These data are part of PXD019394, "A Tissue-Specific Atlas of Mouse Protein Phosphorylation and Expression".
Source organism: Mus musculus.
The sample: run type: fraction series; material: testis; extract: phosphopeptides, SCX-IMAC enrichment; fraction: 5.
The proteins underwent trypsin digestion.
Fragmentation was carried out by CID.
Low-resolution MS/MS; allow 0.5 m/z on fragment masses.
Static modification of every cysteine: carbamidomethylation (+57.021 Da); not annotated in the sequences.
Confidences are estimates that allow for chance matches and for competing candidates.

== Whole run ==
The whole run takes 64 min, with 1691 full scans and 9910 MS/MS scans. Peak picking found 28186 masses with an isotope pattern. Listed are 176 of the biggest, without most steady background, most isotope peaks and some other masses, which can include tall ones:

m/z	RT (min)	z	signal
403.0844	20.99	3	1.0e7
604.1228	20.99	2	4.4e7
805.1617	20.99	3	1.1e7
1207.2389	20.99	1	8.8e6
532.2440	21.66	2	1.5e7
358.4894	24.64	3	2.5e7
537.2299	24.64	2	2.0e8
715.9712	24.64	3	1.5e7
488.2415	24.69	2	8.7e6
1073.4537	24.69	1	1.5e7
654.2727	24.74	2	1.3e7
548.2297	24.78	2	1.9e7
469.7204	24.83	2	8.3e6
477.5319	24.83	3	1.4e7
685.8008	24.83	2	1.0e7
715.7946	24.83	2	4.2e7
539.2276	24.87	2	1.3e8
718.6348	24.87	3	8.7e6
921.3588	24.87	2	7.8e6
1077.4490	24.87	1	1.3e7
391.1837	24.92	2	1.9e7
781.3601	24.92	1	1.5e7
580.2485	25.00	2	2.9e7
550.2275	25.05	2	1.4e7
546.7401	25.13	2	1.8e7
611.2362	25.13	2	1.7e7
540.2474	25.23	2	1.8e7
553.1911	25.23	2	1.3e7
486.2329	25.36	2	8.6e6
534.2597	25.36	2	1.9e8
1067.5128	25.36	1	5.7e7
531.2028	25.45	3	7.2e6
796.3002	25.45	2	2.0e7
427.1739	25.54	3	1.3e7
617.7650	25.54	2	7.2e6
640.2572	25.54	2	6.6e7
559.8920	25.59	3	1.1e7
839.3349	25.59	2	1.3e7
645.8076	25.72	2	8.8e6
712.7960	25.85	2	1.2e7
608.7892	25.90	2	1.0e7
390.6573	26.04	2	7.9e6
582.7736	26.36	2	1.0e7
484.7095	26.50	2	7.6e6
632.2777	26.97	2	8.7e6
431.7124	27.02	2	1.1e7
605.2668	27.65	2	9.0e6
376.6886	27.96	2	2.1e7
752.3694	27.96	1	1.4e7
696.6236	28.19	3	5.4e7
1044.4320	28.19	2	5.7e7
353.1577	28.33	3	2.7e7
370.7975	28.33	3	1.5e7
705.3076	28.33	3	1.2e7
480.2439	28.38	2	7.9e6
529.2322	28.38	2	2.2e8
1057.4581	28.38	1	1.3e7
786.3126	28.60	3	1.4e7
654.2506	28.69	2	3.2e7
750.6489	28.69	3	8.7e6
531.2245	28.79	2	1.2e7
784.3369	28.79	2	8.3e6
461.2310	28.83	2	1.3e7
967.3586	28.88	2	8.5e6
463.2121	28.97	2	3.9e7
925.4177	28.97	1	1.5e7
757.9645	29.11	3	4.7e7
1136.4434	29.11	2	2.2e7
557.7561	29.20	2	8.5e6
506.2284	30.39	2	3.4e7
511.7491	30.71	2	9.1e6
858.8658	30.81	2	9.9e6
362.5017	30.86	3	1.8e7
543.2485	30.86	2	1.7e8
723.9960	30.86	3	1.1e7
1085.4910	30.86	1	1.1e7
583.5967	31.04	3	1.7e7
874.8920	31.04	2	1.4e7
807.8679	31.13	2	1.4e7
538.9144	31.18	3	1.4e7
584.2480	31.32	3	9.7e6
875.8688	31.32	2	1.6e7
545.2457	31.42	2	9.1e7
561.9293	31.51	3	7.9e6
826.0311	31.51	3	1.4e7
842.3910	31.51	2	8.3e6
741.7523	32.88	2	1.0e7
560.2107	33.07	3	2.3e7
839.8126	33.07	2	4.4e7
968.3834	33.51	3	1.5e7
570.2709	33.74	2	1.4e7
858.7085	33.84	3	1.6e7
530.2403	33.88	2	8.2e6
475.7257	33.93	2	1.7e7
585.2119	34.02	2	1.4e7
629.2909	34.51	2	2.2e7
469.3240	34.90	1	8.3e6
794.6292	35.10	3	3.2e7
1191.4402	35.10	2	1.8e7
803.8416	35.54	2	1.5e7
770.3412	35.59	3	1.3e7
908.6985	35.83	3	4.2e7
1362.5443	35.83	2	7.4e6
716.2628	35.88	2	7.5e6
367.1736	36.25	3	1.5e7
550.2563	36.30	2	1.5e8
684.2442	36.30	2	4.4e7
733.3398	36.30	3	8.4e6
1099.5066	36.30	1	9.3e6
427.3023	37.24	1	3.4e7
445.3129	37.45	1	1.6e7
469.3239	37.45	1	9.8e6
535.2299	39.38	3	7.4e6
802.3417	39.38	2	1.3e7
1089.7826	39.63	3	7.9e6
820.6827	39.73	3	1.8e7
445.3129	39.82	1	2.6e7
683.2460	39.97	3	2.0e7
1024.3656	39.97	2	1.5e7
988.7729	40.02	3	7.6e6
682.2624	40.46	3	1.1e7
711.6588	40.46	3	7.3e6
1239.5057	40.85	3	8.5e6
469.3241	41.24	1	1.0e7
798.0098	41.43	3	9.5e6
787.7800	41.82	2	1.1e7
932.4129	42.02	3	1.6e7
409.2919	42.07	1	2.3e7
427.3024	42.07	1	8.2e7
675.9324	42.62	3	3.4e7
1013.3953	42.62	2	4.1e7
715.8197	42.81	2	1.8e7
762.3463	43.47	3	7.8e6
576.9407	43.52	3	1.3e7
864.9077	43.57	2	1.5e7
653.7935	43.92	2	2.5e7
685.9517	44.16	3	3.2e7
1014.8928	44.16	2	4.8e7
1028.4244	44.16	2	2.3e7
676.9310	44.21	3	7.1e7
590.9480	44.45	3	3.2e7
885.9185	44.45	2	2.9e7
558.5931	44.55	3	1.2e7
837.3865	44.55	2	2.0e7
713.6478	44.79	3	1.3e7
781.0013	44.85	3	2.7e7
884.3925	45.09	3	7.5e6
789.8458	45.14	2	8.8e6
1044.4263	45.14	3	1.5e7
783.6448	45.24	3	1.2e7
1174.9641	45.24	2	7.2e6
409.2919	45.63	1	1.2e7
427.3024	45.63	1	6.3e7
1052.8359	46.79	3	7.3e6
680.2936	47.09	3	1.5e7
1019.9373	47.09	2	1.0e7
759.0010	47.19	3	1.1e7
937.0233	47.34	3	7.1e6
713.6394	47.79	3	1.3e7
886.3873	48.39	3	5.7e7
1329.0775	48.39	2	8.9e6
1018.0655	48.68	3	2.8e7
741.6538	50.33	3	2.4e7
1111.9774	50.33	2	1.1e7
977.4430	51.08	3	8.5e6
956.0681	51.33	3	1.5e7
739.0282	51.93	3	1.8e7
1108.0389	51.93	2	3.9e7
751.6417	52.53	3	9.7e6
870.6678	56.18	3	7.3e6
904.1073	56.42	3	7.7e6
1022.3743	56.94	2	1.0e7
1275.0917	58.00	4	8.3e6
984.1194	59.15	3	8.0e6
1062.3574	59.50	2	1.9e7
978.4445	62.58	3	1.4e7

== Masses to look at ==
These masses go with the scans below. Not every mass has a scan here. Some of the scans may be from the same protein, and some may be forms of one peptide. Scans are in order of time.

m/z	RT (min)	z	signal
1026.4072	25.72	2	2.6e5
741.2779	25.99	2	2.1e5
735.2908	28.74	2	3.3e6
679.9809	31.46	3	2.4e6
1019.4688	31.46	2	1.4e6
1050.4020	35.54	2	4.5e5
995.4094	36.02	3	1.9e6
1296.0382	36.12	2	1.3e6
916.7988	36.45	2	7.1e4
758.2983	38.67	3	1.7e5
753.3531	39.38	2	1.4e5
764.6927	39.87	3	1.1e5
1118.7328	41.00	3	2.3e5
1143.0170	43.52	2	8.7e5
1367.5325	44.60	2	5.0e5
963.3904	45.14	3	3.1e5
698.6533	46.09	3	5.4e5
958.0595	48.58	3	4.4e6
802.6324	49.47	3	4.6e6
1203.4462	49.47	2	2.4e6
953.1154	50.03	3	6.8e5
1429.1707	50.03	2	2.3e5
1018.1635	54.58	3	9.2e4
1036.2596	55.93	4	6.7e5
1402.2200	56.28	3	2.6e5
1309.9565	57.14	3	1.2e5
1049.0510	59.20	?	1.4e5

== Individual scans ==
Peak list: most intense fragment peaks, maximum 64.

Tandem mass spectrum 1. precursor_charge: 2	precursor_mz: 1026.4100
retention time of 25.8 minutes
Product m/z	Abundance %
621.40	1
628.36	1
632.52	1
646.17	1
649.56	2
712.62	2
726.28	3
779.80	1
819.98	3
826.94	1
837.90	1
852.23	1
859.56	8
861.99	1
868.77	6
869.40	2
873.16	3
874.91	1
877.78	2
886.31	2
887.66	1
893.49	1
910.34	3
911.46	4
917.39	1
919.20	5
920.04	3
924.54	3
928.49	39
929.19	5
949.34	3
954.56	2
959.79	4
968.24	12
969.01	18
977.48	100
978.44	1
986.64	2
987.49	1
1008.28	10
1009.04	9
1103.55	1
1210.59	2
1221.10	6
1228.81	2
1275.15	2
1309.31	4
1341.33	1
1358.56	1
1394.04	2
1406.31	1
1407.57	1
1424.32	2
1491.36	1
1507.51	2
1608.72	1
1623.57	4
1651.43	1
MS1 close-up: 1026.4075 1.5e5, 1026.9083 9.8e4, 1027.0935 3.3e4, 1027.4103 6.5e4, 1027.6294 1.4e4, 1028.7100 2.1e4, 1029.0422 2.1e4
Assignments: 977.48 precursor-98(2+), 1008.28 b10, 868.77 y16(2+), 919.20 b9-18, 929.19 y8, 911.46 y8-18, 1309.31 y13-17, 1623.57 b16, 819.98 y16-98(2+), 920.04 b9-18 iso1, 910.34 b10-98, 726.28 b6, 1210.59 b13-98, 628.36 b6-98, 646.17 y6-98
Candidate peptides:
* SIDTQT[Phospho]PGGADKGSNNSS[Phospho]R | 20%
* SIDTQT[Phospho]PGGADKGS[Phospho]NNSSR | 20%
* SIDTQT[Phospho]PGGADKGSNNS[Phospho]SR | 15%
* SIDTQTPGGADKGS[Phospho]NNSS[Phospho]R | 10%
Source protein: Protein FAM117B (Fam117b, Q3U3E2), if the peptide is right

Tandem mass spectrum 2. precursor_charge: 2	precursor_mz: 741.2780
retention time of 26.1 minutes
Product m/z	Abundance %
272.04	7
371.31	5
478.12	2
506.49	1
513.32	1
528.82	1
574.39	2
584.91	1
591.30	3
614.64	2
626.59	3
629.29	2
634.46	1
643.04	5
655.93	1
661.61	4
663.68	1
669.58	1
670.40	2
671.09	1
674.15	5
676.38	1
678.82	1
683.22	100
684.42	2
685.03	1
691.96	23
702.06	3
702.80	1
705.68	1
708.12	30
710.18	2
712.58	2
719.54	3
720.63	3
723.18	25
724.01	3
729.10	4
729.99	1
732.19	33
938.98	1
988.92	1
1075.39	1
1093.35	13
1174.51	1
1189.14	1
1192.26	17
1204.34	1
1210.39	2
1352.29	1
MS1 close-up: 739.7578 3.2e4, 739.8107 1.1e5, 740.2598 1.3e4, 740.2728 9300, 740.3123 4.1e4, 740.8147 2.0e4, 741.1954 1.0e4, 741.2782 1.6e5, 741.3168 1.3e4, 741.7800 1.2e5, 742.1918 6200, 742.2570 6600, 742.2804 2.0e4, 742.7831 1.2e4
Assignments: 732.19 precursor-18(2+), 691.96 precursor-98(2+), 1192.26 b9-18, 1093.35 b8-18, 272.04 y2, 371.31 y3, 478.12 y7(2+)
Candidate peptides:
* EES[Phospho]TS[Phospho]CTRVPR | 45%
* EES[Phospho]TSCT[Phospho]RVPR | 45%
* EES[Phospho]T[Phospho]SCTRVPR | 5%
Source protein: Melanoma-associated antigen B4 (Mageb4, A2A9R3)

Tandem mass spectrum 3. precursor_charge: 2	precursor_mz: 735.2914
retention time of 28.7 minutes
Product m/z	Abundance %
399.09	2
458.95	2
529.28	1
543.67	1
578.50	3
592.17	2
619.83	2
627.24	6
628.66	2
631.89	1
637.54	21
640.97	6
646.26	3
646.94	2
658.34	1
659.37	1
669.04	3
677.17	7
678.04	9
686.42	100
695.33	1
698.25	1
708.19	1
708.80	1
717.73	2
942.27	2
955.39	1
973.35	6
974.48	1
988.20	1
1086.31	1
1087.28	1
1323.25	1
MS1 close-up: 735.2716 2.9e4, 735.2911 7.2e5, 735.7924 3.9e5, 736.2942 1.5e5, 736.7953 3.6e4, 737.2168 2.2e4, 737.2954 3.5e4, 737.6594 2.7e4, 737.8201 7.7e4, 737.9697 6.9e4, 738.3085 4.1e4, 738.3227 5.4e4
Assignments: 686.42 precursor-98(2+), 973.35 y8, 627.24 y10(2+), 578.50 y10-98(2+), 399.09 b4-98, 974.48 y8 iso1
Candidate peptides:
* SES[Phospho]LSNCS[Phospho]IGKK | 60%
* SES[Phospho]LS[Phospho]NCSIGKK | 25%
Source protein: Ankyrin repeat and SAM domain-containing protein 1A (Anks1a, P59672), if the peptide is right

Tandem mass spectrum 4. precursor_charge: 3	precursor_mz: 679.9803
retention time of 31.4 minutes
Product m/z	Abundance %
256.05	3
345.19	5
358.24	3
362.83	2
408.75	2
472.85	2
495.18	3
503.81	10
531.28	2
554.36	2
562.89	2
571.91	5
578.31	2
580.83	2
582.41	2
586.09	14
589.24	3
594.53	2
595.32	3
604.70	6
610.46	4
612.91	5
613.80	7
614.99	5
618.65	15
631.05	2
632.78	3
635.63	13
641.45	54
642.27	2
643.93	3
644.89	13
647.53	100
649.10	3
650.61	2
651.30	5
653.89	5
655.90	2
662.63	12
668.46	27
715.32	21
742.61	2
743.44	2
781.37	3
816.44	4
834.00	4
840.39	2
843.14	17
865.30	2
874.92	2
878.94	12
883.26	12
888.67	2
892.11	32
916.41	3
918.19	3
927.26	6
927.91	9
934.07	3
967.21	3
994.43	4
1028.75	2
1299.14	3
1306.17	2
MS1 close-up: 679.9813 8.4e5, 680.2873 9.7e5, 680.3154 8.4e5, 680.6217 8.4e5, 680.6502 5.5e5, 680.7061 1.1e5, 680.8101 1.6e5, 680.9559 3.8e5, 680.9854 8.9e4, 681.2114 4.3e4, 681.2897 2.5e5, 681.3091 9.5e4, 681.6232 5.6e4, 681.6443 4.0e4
Assignments: 647.53 precursor-98(3+), 641.45 y6, 892.11 y16(2+), 843.14 y16-98(2+) or y15(2+), 618.65 y17(3+) or y18-98(3+), 586.09 y17-98(3+), 883.26 y16-18(2+) or y16-17(2+), 503.81 y9(2+), 927.91 y17(2+), 345.19 y3, 651.30 b7, 256.05 b3, 643.93 y11(2+), 554.36 b6, 865.30 b9, 642.27 y6 iso1
Candidate peptides:
* SPAPSNPTLS[Phospho]PST[Phospho]PAKTPK | 65%
* SPAPSNPTLS[Phospho]PS[Phospho]TPAKTPK | 20%
* SPAPSNPTLS[Phospho]PSTPAKT[Phospho]PK | 5%
Source protein: Myb-binding protein 1A (Mybbp1a, Q7TPV4)

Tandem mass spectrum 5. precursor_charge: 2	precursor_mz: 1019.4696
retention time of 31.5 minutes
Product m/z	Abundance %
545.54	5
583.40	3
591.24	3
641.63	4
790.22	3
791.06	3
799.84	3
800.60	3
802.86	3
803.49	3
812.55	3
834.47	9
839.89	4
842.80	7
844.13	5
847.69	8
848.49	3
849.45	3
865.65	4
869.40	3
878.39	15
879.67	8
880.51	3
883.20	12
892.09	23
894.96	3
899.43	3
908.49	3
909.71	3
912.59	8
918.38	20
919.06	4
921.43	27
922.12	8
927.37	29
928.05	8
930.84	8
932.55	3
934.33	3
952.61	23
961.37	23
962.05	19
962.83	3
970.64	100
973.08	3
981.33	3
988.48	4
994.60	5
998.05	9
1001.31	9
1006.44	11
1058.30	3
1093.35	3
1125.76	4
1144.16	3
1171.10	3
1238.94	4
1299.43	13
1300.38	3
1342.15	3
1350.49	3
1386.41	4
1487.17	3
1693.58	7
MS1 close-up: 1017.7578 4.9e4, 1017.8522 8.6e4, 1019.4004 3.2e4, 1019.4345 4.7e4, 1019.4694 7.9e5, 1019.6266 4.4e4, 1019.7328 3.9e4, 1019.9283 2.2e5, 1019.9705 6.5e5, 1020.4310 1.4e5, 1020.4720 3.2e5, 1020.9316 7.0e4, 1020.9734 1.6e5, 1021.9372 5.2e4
Assignments: 970.64 precursor-98(2+), 927.37 y17(2+) or y18-98(2+), 892.09 y16(2+), 918.38 y17-18(2+), 878.39 y17-98(2+), 1299.43 b13-98, 1006.44 y9, 834.47 y15-18(2+), 1693.58 b16, 988.48 y9-18, 934.33 b10-98, 1300.38 b13-98 iso1, 799.84 y14(2+), 908.49 y9-98
Candidate peptides:
* SPAPSNPTLS[Phospho]PST[Phospho]PAKTPK | 50%
* SPAPSNPTLS[Phospho]PSTPAKT[Phospho]PK | 20%
* SPAPSNPTLS[Phospho]PS[Phospho]TPAKTPK | 15%
* SPAPSNPT[Phospho]LSPST[Phospho]PAKTPK | 5%
Source protein: Myb-binding protein 1A (Mybbp1a, Q7TPV4)

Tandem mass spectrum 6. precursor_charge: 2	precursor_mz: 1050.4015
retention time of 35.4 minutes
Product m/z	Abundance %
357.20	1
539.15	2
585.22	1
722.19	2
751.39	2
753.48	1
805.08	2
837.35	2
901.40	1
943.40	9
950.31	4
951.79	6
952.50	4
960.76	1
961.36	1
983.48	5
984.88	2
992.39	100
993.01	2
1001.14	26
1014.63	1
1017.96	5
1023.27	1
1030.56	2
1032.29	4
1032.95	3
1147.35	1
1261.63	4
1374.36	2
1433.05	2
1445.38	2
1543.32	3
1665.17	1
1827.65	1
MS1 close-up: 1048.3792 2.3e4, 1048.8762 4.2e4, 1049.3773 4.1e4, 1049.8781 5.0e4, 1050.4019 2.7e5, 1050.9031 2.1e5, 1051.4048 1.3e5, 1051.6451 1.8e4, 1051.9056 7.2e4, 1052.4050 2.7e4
Assignments: 1001.14 precursor-98(2+), 1261.63 y11, 950.31 y16(2+), 1543.32 y13, 722.19 y6, 539.15 b5-18, 837.35 y7, 1445.38 y13-98, 1827.65 b17-98, 585.22 y5
Candidate peptides:
* EANELS[Phospho]DS[Phospho]AGEDHPAELR | 90%
Source protein: ATPase MORC2A (Morc2a, Q69ZX6)

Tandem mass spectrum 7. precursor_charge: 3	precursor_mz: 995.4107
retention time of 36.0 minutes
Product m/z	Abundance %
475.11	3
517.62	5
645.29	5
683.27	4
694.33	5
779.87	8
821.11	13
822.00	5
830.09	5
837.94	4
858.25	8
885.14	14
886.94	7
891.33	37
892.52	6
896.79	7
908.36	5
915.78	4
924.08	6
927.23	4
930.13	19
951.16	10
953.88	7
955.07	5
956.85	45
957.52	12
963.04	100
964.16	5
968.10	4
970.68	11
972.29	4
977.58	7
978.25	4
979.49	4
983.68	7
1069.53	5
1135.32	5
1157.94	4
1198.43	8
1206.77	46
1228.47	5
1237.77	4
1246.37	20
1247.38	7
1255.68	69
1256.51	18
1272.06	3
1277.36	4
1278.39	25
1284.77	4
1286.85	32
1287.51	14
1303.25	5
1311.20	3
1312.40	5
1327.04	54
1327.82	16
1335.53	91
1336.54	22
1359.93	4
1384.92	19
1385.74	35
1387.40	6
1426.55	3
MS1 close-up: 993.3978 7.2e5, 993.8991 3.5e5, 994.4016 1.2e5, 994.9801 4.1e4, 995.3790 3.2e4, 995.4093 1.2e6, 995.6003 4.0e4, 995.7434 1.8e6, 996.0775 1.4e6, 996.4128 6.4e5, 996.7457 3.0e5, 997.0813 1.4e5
Assignments: 963.04 precursor-98(3+), 1335.53 y24(2+), 1255.68 y23(2+) or b22(2+), 1286.85 y24-98(2+), 1246.37 b22-18(2+) or y23-18(2+), 930.13 y18(2+), 1384.92 y25(2+), 957.52 y26(3+), 858.25 y24-98(3+), 779.87 y15(2+), 886.94 y17(2+), 1312.40 b24(2+), 978.25 b8-18, 837.94 y17-98(2+), 1157.94 y22-98(2+), 683.27 b6-18, 1426.55 b12
Candidate peptides:
* NTVCPEQS[Phospho]ESLTGDS[Phospho]GEEETKAGGITK | 30%
* NTVCPEQS[Phospho]ESLTGDSGEEETKAGGIT[Phospho]K | 20%
* NTVCPEQSES[Phospho]LTGDS[Phospho]GEEETKAGGITK | 15%
* NTVCPEQS[Phospho]ESLTGDSGEEET[Phospho]KAGGITK | 10%
Source protein: Zinc finger protein 687 (Znf687, Q9D2D7), if the peptide is right

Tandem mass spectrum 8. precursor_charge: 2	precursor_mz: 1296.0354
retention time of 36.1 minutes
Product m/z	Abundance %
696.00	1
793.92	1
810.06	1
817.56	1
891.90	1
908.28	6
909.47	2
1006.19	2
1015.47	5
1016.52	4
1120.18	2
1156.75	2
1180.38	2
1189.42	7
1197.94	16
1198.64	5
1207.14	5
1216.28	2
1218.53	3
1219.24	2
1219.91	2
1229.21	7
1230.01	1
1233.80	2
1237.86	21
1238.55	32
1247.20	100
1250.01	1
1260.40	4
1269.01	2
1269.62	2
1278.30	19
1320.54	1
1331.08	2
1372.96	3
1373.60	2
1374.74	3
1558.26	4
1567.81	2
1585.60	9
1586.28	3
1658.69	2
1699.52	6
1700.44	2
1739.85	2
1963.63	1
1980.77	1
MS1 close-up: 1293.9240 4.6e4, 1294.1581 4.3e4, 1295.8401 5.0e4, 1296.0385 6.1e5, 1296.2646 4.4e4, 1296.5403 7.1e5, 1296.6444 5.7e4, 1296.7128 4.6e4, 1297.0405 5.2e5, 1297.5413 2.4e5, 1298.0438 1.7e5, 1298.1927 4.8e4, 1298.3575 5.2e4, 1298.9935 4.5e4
Assignments: 1247.20 precursor-98(2+), 1585.60 y15, 1699.52 y16, 908.28 b8-98, 1015.47 y9, 1260.40 y12, 1016.52 y9 iso1, 1218.53 b10, 1120.18 b10-98, 1373.60 y13, 1006.19 b8, 1567.81 y15-18, 909.47 b8-98 iso1, 1700.44 y16 iso1, 1320.54 b12-98
Candidate peptides:
* S[Phospho]RSLSNS[Phospho]NPDISGTPTSPDDEVR | 20%
* SRS[Phospho]LSNS[Phospho]NPDISGTPTSPDDEVR | 20%
* SRSLS[Phospho]NS[Phospho]NPDISGTPTSPDDEVR | 15%
* SRS[Phospho]LS[Phospho]NSNPDISGTPTSPDDEVR | 10%
Source protein: Dedicator of cytokinesis protein 7 (Dock7, Q8R1A4), if the peptide is right

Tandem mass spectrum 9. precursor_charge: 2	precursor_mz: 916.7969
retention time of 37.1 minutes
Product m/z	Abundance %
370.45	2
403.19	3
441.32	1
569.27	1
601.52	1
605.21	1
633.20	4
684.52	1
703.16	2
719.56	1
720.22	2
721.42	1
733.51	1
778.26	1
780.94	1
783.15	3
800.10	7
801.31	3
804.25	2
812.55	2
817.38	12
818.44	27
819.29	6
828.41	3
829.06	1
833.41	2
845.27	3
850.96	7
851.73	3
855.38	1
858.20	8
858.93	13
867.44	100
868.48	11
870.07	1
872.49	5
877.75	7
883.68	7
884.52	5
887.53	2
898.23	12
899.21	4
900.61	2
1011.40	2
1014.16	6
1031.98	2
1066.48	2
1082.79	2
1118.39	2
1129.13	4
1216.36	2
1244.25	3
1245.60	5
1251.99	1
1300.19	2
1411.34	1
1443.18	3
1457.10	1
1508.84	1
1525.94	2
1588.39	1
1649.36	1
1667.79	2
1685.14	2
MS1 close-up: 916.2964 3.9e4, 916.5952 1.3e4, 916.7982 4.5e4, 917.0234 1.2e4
Assignments: 867.44 precursor-98(2+), 898.23 y7-17, 817.38 y7-98, 872.49 y14(2+), 1129.13 y9, 633.20 y5, 1244.25 y10, 1443.18 b12, 783.15 y6-17, 703.16 b6
Candidate peptides:
* SSMS[Phospho]DDDVDS[Phospho]EDELK with an M+1 precursor | 45%
* SS[Phospho]MSDDDVDS[Phospho]EDELK with an M+1 precursor | 25%
* S[Phospho]SMSDDDVDS[Phospho]EDELK with an M+1 precursor | 10%
Source protein: Nucleolar protein 8 (Nol8, Q3UHX0)

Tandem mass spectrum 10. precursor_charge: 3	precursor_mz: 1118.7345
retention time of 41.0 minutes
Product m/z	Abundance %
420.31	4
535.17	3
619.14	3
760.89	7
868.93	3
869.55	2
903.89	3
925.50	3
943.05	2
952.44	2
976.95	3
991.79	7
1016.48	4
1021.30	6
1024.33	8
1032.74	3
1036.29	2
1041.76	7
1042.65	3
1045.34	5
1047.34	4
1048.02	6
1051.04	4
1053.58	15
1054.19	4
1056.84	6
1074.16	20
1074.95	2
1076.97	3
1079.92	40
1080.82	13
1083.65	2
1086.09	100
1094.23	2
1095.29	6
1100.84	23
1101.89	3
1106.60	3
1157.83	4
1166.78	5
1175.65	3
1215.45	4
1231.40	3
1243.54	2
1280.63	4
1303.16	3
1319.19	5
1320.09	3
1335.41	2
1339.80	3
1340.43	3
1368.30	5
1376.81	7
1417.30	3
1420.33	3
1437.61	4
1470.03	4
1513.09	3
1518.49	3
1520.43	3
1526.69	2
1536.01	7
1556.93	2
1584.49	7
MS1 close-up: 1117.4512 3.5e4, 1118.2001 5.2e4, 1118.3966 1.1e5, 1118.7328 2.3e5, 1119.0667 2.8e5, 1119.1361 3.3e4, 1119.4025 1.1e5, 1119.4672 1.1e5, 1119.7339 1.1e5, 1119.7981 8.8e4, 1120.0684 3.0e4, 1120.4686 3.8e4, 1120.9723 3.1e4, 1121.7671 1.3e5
Assignments: 1086.09 precursor-98(3+), 1024.33 y29-98(3+), 1021.30 b11, 1319.19 y24-98(2+), 420.31 y4, 535.17 y5, 976.95 y18-98(2+), 1175.65 y21-98(2+), 619.14 b7, 952.44 y17(2+), 1083.65 y19(2+)
Candidate peptides:
* NAGSSSDGTEDS[Phospho]DFS[Phospho]TDLEHTDSSESDGTSR with an M+1 precursor | 80%
* NAGSSSDGTEDS[Phospho]DFST[Phospho]DLEHTDSSESDGTSR with an M+1 precursor | 5%
Source protein: Histone acetyltransferase KAT7 (Kat7, Q5SVQ0)

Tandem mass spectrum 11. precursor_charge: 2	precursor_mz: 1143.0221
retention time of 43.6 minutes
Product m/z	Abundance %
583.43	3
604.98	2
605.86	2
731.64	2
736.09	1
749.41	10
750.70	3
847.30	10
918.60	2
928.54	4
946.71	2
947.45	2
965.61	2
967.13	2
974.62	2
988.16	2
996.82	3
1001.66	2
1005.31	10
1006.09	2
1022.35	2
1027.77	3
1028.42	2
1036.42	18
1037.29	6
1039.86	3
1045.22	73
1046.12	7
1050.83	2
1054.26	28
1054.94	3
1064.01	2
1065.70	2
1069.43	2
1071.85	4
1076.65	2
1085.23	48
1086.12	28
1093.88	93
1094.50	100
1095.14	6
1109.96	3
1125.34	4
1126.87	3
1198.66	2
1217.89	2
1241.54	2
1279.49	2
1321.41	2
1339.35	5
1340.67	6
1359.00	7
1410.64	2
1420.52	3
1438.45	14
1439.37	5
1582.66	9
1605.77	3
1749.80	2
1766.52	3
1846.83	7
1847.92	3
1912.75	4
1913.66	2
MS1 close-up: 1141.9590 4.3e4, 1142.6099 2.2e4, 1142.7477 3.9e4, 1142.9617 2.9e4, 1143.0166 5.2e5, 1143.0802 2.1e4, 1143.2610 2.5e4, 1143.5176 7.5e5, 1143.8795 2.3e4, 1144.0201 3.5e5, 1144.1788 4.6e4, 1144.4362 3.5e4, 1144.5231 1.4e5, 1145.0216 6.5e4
Assignments: 1094.50 precursor-98(2+), 1045.22 y9, 1085.23 y18(2+), 1036.42 y18-98(2+), 1438.45 b12, 1005.31 b17(2+), 749.41 y7-98, 847.30 y7, 1582.66 y14, 1846.83 y16, 1046.12 y9 iso1, 1340.67 b12-98, 1439.37 b12 iso1, 1339.35 b11, 1912.75 b16, 583.43 y5, 1847.92 y16 iso1, 1420.52 b12-18, 1069.43 b8, 1241.54 b11-98, 1321.41 b11-18, 604.98 b5-98, 947.45 y9-98, 1913.66 b16 iso1
Candidate peptides:
* DRS[Phospho]PS[Phospho]PLRGNVVPS[Phospho]PLPTR | 35%
Source protein: Calcium-regulated heat stable protein 1 (Carhsp1, Q9CR86), if the peptide is right

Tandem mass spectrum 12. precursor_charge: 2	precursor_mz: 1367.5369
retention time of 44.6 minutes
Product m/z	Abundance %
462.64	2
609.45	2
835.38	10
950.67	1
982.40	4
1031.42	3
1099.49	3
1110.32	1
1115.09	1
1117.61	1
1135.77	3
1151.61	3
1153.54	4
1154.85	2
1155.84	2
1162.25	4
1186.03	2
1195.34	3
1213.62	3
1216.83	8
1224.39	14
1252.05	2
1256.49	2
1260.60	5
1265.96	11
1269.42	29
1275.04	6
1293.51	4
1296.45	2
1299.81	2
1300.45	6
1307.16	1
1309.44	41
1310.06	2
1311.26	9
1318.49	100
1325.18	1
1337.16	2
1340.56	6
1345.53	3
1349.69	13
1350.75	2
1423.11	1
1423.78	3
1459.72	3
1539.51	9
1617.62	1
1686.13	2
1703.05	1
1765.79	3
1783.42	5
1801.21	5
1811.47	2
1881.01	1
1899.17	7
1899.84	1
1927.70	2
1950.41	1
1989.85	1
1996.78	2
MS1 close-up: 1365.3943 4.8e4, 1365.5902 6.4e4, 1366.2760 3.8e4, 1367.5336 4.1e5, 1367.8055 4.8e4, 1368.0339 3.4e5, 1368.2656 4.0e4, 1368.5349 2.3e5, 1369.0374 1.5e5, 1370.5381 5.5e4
Assignments: 1318.49 precursor-98(2+), 1224.39 y21(2+), 1265.96 y22-18(2+), 835.38 y7, 1539.51 y13, 1311.26 y11, 1275.04 y22(2+), 1783.42 y15, 1293.51 y11-18, 982.40 b10-98, 1195.34 b11, 1213.62 y11-98, 1996.78 b18
Candidate peptides:
* GQTPLTEGS[Phospho]EDLDGHS[Phospho]DPEESFAR | 35%
* GQTPLT[Phospho]EGSEDLDGHS[Phospho]DPEESFAR | 30%
* GQT[Phospho]PLTEGSEDLDGHS[Phospho]DPEESFAR | 30%
Source protein: Reticulophagy regulator 3 (Retreg3, Q9CQV4)

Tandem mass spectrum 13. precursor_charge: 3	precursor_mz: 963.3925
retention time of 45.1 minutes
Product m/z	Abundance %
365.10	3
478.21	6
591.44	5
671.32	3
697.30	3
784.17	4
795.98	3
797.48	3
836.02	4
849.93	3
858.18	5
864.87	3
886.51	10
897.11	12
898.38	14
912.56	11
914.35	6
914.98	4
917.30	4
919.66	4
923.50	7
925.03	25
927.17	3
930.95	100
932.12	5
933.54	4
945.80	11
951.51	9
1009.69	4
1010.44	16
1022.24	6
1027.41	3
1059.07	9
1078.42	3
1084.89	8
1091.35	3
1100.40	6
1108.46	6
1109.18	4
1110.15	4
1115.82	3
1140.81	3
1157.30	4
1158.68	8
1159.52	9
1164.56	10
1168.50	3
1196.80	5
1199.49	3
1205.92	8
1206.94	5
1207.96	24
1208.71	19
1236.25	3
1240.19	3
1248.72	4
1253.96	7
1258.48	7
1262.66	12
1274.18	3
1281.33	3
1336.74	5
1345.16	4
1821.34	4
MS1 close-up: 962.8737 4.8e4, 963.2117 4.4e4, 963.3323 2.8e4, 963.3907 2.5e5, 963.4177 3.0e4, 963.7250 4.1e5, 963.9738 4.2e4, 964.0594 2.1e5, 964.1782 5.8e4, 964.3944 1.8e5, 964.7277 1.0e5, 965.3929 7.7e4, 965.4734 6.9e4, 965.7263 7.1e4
Assignments: 930.95 precursor-98(3+), 1207.96 y20(2+), 1262.66 b22(2+), 897.11 y14(2+), 1164.56 y19(2+), 1059.07 y18-98(2+), 1205.92 b21(2+), 1084.89 b19(2+), 1100.40 b20-98(2+), 478.21 y4, 591.44 y5, 1157.30 b21-98(2+), 836.02 b15(2+), 365.10 y3, 1027.41 b18(2+)
Candidate peptides:
* LSSSVSLGNNHEYDS[Phospho]S[Phospho]DTDEIIAM[Oxidation]K | 30%
* LSSSVSLGNNHEYDSS[Phospho]DT[Phospho]DEIIAM[Oxidation]K | 20%
* LSSSVSLGNNHEY[Phospho]DSS[Phospho]DTDEIIAM[Oxidation]K | 15%
* LSSSVSLGNNHEYDS[Phospho]SDT[Phospho]DEIIAM[Oxidation]K | 10%
Source protein: Nucleolar protein 8 (Nol8, Q3UHX0), if the peptide is right

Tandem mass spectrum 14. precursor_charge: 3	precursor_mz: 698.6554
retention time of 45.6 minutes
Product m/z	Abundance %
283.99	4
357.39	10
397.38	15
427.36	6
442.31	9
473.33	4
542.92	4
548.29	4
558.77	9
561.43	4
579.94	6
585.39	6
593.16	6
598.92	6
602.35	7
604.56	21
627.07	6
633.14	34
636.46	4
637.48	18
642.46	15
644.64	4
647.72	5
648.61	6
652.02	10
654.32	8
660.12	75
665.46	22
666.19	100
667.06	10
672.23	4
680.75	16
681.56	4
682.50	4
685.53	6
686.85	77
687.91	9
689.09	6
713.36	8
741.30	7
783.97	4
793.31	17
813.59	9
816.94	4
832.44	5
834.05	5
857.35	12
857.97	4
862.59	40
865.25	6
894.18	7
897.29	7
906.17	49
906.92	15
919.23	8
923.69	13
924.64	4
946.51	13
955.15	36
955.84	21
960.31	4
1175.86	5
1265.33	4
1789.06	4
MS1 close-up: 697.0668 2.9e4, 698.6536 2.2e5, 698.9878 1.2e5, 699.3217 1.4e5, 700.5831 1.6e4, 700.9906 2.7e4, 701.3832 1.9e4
Assignments: 666.19 precursor-98(3+), 906.17 y16(2+), 862.59 y15(2+), 955.15 y17(2+), 604.56 y16(3+), 637.48 y17(3+), 793.31 y7, 642.46 b12-18(2+) or y18-98(3+), 397.38 y7(2+), 946.51 y17-18(2+), 857.35 y16-98(2+), 442.31 y4, 813.59 y15-98(2+) or y14(2+), 919.23 b8, 602.35 b12-98(2+), 548.29 b10-18(2+), 960.31 b18(2+)
Candidate peptides:
* AIVSPFHS[Phospho]PPSTPSS[Phospho]PGIR | 65%
* AIVS[Phospho]PFHSPPSTPSS[Phospho]PGIR | 10%
* AIVSPFHS[Phospho]PPSTPS[Phospho]SPGIR | 10%
* AIVSPFHSPPS[Phospho]TPSS[Phospho]PGIR | 5%
Source protein: CapZ-interacting protein (Rcsd1, Q3UZA1)

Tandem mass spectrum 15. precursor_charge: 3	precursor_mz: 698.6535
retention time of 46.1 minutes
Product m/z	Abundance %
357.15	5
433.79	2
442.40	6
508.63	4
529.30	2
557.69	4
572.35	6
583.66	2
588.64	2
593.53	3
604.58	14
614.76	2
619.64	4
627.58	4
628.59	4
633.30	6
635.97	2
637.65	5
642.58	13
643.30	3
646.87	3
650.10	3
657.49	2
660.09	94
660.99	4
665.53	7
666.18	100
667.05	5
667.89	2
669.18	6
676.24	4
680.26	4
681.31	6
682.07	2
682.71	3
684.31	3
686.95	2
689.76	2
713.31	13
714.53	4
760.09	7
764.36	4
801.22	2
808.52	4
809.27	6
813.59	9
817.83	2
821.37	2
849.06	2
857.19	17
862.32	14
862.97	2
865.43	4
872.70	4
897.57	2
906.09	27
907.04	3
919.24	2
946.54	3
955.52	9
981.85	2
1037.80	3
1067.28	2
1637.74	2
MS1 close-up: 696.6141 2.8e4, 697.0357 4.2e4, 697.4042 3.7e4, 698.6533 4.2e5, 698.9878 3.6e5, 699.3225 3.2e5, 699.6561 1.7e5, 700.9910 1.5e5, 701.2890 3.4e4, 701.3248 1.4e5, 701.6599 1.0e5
Assignments: 666.18 precursor-98(3+), 906.09 y16(2+), 857.19 y16-98(2+), 862.32 y15(2+), 604.58 y16(3+), 642.58 b12-98(2+) or y18-98(3+), 713.31 y7, 813.59 y15-98(2+) or y14(2+), 955.52 y17(2+), 357.15 y7(2+), 529.30 y5, 821.37 b8-98
Candidate peptides:
* AIVSPFHS[Phospho]PPST[Phospho]PSSPGIR | 60%
* AIVSPFHS[Phospho]PPS[Phospho]TPSSPGIR | 30%
Source protein: CapZ-interacting protein (Rcsd1, Q3UZA1)

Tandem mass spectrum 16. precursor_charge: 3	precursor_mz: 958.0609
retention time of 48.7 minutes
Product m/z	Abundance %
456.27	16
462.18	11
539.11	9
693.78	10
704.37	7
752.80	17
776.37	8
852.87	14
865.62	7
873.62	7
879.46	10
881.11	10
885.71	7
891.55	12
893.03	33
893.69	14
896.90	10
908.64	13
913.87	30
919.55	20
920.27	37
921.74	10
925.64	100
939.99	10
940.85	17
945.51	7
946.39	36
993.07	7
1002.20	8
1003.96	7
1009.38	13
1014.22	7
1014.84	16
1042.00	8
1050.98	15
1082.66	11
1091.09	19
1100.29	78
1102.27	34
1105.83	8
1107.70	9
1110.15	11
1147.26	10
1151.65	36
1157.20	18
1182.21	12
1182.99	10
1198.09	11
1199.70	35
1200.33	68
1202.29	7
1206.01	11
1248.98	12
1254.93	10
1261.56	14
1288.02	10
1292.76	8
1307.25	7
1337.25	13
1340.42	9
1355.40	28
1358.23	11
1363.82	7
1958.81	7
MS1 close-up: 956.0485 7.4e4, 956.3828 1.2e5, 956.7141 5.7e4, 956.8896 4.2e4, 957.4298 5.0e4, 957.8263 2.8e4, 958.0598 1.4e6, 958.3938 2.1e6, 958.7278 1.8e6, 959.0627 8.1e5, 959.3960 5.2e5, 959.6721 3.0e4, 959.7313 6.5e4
Assignments: 925.64 precursor-98(3+), 1100.29 y18(2+) or b20-98(2+), 1200.33 y20(2+), 920.27 y8, 919.55 b16(2+), 1091.09 y18-18(2+), 1157.20 b21-98(2+), 752.80 b14(2+), 456.27 b5-18, 1014.84 y16(2+), 1050.98 y18-98(2+), 908.64 y15-98(2+), 1248.98 b23-98(2+), 891.55 y23(3+), 1206.01 b21(2+), 462.18 y4, 693.78 y12-98(2+), 1107.70 y19-98(2+), 1363.82 b24(2+), 1202.29 y10, 704.37 y6
Candidate peptides:
* LSSSVSLGNNHEYDS[Phospho]S[Phospho]DTDEIIAMK | 50%
* LSSSVSLGNNHEYDS[Phospho]SDT[Phospho]DEIIAMK | 20%
* LSSSVSLGNNHEYDSS[Phospho]DT[Phospho]DEIIAMK | 10%
* LSSSVSLGNNHEY[Phospho]DSS[Phospho]DTDEIIAMK | 5%
Source protein: Nucleolar protein 8 (Nol8, Q3UHX0)

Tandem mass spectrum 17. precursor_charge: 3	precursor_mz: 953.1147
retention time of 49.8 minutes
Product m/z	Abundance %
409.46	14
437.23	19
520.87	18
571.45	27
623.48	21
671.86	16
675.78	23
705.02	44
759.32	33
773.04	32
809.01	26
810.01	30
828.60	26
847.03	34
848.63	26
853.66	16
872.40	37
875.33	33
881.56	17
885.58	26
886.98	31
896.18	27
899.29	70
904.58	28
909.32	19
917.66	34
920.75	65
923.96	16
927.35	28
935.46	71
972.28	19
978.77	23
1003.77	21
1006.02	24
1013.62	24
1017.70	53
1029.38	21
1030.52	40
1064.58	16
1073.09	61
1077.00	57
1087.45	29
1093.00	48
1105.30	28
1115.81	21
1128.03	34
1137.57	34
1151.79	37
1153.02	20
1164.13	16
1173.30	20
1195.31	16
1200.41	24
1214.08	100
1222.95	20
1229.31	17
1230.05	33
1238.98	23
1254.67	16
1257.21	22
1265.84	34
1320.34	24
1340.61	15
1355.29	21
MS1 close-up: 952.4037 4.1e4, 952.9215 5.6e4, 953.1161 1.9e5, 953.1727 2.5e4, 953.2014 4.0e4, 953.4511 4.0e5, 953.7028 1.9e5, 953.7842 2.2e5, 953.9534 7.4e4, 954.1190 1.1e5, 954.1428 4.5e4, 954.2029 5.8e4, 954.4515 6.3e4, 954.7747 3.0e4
Assignments: 1077.00 b20(2+), 759.32 y15(2+), 1006.02 b18(2+), 1222.95 y23(2+), 881.56 y17(2+), 1340.61 b12
Candidate peptides:
* AELVPEQEEAMLPVEESEAAGDGVETK | 60%
Source protein: Nuclear autoantigenic sperm protein (Nasp, Q99MD9), if the peptide is right

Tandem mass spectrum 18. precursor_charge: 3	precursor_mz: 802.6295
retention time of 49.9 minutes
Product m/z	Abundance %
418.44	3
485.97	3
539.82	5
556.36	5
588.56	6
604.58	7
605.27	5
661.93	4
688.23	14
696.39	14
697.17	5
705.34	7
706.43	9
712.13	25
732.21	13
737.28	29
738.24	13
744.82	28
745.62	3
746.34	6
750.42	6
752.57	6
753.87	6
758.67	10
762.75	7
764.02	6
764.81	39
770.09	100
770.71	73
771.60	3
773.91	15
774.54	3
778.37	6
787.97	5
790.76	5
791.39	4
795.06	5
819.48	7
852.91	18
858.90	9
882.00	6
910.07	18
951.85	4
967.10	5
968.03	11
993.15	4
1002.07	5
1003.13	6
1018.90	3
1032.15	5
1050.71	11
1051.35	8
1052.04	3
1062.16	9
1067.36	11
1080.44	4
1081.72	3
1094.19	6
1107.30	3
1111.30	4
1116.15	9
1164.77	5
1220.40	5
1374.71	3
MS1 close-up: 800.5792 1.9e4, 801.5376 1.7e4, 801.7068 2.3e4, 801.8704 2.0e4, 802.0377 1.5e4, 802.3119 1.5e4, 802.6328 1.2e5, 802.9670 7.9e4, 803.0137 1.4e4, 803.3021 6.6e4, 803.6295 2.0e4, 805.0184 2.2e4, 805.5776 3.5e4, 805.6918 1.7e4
Assignments: 770.09 precursor-98(3+), 744.82 y18(3+), 712.13 y18-98(3+), 910.07 y15(2+), 773.91 y19(3+), 688.23 y11(2+), 696.39 y12-98(2+), 1050.71 y17(2+), 1067.36 y18-98(2+), 604.58 y10(2+), 1002.07 y17-98(2+), 1032.15 b9, 795.06 y13(2+), 605.27 b6-98, 1374.71 y11, 1081.72 b19-98(2+)
Candidate peptides:
* SSMS[Phospho]DDDVDS[Phospho]EDELKMMIAK | 90%
Source protein: Nucleolar protein 8 (Nol8, Q3UHX0)

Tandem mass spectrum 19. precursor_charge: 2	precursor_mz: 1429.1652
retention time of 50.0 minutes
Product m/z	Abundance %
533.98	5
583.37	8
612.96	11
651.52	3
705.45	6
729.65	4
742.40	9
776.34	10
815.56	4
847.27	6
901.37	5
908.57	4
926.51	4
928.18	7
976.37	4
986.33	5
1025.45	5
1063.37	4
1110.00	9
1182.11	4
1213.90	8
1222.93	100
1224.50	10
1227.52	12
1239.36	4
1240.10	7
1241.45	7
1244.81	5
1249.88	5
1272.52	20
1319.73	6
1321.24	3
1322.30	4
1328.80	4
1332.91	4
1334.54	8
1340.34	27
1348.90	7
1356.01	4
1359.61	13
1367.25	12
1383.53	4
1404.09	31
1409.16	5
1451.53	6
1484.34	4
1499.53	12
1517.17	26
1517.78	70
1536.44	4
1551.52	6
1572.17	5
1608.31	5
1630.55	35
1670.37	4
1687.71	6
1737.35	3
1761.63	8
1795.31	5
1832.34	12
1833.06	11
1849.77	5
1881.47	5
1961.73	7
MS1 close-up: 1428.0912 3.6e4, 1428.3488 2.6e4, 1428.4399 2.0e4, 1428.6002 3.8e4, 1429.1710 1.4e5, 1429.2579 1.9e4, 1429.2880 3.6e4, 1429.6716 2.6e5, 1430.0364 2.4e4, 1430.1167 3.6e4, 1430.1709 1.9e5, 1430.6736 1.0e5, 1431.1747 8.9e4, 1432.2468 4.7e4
Assignments: 1222.93 y23(2+), 1517.78 y15, 1630.55 y16, 1340.34 b12, 1272.52 y24(2+), 1499.53 y15-18, 1227.52 b11, 1833.06 y18, 776.34 y8, 1110.00 y21(2+), 1961.73 y19, 847.27 y9, 705.45 y7, 1025.45 b9, 1063.37 y11, 976.37 y10
Candidate peptides:
* AELVPEQEEAMLPVEESEAAGDGVETK | 99%
Source protein: Nuclear autoantigenic sperm protein (Nasp, Q99MD9)

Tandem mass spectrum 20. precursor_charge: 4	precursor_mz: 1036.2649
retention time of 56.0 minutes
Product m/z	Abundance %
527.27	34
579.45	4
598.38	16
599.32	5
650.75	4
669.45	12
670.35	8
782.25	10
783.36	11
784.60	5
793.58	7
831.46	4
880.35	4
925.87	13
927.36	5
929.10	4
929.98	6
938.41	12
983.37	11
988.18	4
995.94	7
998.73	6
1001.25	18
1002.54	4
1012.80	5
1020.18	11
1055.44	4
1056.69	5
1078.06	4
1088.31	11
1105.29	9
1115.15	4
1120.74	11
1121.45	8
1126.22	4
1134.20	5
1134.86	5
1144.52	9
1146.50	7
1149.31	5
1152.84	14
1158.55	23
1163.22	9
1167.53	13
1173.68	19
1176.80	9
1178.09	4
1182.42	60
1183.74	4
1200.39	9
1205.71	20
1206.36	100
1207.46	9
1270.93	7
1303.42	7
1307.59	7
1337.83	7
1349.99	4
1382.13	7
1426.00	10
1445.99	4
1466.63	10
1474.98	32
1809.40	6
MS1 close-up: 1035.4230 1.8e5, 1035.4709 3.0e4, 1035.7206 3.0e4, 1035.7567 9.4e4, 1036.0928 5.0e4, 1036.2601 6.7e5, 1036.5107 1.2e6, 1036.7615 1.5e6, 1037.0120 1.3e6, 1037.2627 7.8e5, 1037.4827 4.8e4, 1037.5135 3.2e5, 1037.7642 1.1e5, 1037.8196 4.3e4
Assignments: 1206.36 b23(2+), 1182.42 b33(3+), 527.27 y5, 1474.98 b27(2+), 1158.55 b32(3+), 598.38 y6, 938.41 b18(2+) or b19-98(2+), 669.45 y7, 1120.74 b11-98, 1088.31 b31-98(3+) or b30(3+), 1426.00 b27-98(2+), 782.25 y8, 1105.29 y32(3+), 1121.45 b10, 998.73 y18(2+), 599.32 y6 iso1, 1134.20 y21(2+), 927.36 b8, 1349.99 y26(2+)
Candidate peptides:
* SS[Phospho]PPRPQPPPPLLGTVSSPSSS[Phospho]PTHLWPSEVIAAPPSAR | 25%
* SSPPRPQPPPPLLGTVSS[Phospho]PSSS[Phospho]PTHLWPSEVIAAPPSAR | 10%
* S[Phospho]SPPRPQPPPPLLGTVSSPSSS[Phospho]PTHLWPSEVIAAPPSAR | 5%
Source protein: Protein FAM117B (Fam117b, Q3U3E2), if the peptide is right

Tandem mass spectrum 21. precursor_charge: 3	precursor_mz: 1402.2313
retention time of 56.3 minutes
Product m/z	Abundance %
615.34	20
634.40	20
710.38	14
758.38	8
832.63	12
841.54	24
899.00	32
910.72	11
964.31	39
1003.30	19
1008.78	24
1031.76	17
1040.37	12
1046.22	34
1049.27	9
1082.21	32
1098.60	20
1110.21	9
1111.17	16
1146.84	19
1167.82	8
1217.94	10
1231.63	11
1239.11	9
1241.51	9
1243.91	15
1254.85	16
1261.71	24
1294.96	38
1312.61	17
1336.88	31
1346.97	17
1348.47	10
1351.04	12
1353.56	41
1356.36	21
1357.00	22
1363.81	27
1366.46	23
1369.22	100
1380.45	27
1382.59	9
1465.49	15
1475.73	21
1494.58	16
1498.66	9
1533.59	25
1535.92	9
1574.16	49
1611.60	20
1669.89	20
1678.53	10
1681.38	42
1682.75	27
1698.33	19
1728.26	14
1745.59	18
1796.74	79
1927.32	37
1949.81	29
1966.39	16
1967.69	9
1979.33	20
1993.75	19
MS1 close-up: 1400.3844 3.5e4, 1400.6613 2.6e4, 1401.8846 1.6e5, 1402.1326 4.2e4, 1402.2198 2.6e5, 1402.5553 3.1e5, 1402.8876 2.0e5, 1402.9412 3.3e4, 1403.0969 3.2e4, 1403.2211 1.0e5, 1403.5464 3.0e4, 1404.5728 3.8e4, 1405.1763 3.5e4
Assignments: 1369.22 precursor-98(3+), 1796.74 y15, 1353.56 y11, 964.31 y16(2+), 899.00 y15(2+), 1082.21 b19(2+), 1336.88 b24-18(2+), 1380.45 b12, 1533.59 b28-98(2+), 1261.71 b23-98(2+) or b22(2+), 1008.78 b18-18(2+), 841.54 y14(2+), 1356.36 y23(2+), 1312.61 y22(2+), 1346.97 y23-18(2+), 1966.39 b35-98(2+), 1254.85 y21(2+), 1040.37 y8, 1678.53 b15-17
Candidate peptides:
* EAAERPSLEDS[Phospho]DLSDS[Phospho]GDELMDPACLEAEYDQGLCR with an M+1 precursor | 25%
* EAAERPSLEDSDLS[Phospho]DS[Phospho]GDELMDPACLEAEYDQGLCR with an M+1 precursor | 20%
* EAAERPS[Phospho]LEDSDLSDS[Phospho]GDELMDPACLEAEYDQGLCR with an M+1 precursor | 20%
* EAAERPSLEDS[Phospho]DLS[Phospho]DSGDELMDPACLEAEYDQGLCR with an M+1 precursor | 10%
Source protein: Non-structural maintenance of chromosomes element 4 (Nsmce4a, G3XA30), if the peptide is right

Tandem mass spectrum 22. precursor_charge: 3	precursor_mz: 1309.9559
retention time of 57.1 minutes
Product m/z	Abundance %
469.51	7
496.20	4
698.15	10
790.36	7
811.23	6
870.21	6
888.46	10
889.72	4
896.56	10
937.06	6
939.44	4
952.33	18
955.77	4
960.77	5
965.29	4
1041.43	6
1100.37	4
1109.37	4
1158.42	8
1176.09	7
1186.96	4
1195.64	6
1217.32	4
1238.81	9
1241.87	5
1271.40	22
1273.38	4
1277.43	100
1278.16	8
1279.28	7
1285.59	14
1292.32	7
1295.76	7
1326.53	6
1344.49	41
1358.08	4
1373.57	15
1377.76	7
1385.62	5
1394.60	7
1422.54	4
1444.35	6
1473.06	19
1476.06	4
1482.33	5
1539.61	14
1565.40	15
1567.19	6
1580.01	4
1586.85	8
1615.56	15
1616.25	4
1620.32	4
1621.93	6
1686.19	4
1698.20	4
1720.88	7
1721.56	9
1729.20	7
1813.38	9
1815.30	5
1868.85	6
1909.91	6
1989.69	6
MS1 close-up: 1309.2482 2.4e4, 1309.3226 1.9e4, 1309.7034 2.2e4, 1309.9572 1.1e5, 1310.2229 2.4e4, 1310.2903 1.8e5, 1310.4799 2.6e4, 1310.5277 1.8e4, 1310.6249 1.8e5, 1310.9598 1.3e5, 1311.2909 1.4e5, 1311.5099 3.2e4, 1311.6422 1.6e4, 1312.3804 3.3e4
Assignments: 1277.43 precursor-98(3+), 1344.49 y25(2+) or b26-98(2+), 1473.06 y28(2+), 952.33 y18-18(2+) or y18-17(2+), 1373.57 y27-98(2+), 1615.56 b31-98(2+) or b30(2+), 1565.40 y30(2+), 896.56 y17(2+), 698.15 y7, 1813.38 b34(2+), 1238.81 y12-18, 1158.42 y21(2+), 1720.88 y33-18(2+), 1295.76 y25-98(2+), 790.36 y15(2+), 1041.43 y10, 1444.35 b27(2+), 1621.93 y31(2+), 1909.91 b19-98, 1422.54 y27(2+), 1686.19 y32(2+)
Candidate peptides:
* LQDISELLATGVGLSDS[Phospho]EVEPDGEHNTTELPQAVAGR | 70%
* LQDISELLATGVGLS[Phospho]DSEVEPDGEHNTTELPQAVAGR | 15%
Source protein: Suppressor of SWI4 1 homolog (Ppan, Q91YU8)

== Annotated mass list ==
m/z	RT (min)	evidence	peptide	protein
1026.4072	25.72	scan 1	SIDTQT[Phospho]PGGADKGSNNSS[Phospho]R (only a guess)	Fam117b, if the peptide is right
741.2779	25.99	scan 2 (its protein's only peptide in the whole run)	EES[Phospho]TS[Phospho]CTRVPR (site uncertain)	Mageb4 (rests on one peptide)
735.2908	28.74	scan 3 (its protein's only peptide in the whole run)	SES[Phospho]LSNCS[Phospho]IGKK (uncertain)	Anks1a, if the peptide is right (rests on one peptide)
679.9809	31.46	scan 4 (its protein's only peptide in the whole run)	SPAPSNPTLS[Phospho]PST[Phospho]PAKTPK (site uncertain)	Mybbp1a (rests on one peptide)
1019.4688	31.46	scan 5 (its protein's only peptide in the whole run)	SPAPSNPTLS[Phospho]PST[Phospho]PAKTPK (site uncertain)	Mybbp1a (rests on one peptide)
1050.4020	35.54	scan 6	EANELS[Phospho]DS[Phospho]AGEDHPAELR	Morc2a
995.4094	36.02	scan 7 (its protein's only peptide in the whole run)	NTVCPEQS[Phospho]ESLTGDS[Phospho]GEEETKAGGITK (only a guess)	Znf687, if the peptide is right (rests on one peptide)
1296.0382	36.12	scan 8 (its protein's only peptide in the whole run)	S[Phospho]RSLSNS[Phospho]NPDISGTPTSPDDEVR (only a guess)	Dock7, if the peptide is right (rests on one peptide)
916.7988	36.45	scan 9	SSMS[Phospho]DDDVDS[Phospho]EDELK with an M+1 precursor (site uncertain)	Nol8
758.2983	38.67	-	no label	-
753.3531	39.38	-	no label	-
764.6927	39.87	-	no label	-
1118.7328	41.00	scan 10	NAGSSSDGTEDS[Phospho]DFS[Phospho]TDLEHTDSSESDGTSR with an M+1 precursor (site uncertain)	Kat7
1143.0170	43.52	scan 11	DRS[Phospho]PS[Phospho]PLRGNVVPS[Phospho]PLPTR (only a guess)	Carhsp1, if the peptide is right
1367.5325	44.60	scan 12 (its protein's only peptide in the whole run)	GQTPLTEGS[Phospho]EDLDGHS[Phospho]DPEESFAR (site uncertain)	Retreg3 (rests on one peptide)
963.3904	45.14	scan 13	LSSSVSLGNNHEYDS[Phospho]S[Phospho]DTDEIIAM[Oxidation]K (only a guess)	Nol8, if the peptide is right
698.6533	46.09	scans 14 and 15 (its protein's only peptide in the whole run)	AIVSPFHS[Phospho]PPSTPSS[Phospho]PGIR (site uncertain)	Rcsd1 (rests on one peptide)
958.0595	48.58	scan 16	LSSSVSLGNNHEYDS[Phospho]S[Phospho]DTDEIIAMK (site uncertain)	Nol8
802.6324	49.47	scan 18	SSMS[Phospho]DDDVDS[Phospho]EDELKMMIAK	Nol8
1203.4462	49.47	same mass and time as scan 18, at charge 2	SSMS[Phospho]DDDVDS[Phospho]EDELKMMIAK	Nol8
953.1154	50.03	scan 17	AELVPEQEEAMLPVEESEAAGDGVETK (uncertain)	Nasp, if the peptide is right
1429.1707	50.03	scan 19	AELVPEQEEAMLPVEESEAAGDGVETK	Nasp
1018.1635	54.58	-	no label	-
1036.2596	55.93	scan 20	SS[Phospho]PPRPQPPPPLLGTVSSPSSS[Phospho]PTHLWPSEVIAAPPSAR (only a guess)	Fam117b, if the peptide is right
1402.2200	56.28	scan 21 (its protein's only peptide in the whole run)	EAAERPSLEDS[Phospho]DLSDS[Phospho]GDELMDPACLEAEYDQGLCR with an M+1 precursor (only a guess)	Nsmce4a, if the peptide is right (rests on one peptide)
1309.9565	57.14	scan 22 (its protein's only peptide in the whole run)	LQDISELLATGVGLSDS[Phospho]EVEPDGEHNTTELPQAVAGR (site uncertain)	Ppan (rests on one peptide)
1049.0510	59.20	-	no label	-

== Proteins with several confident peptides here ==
- Scans 9, 16 and 18: 3 peptides of Nucleolar protein 8 (Nol8, Q3UHX0). These scans cover residues 297-316 and 350-374 of its 1147 residues. Scan 13 may belong here too.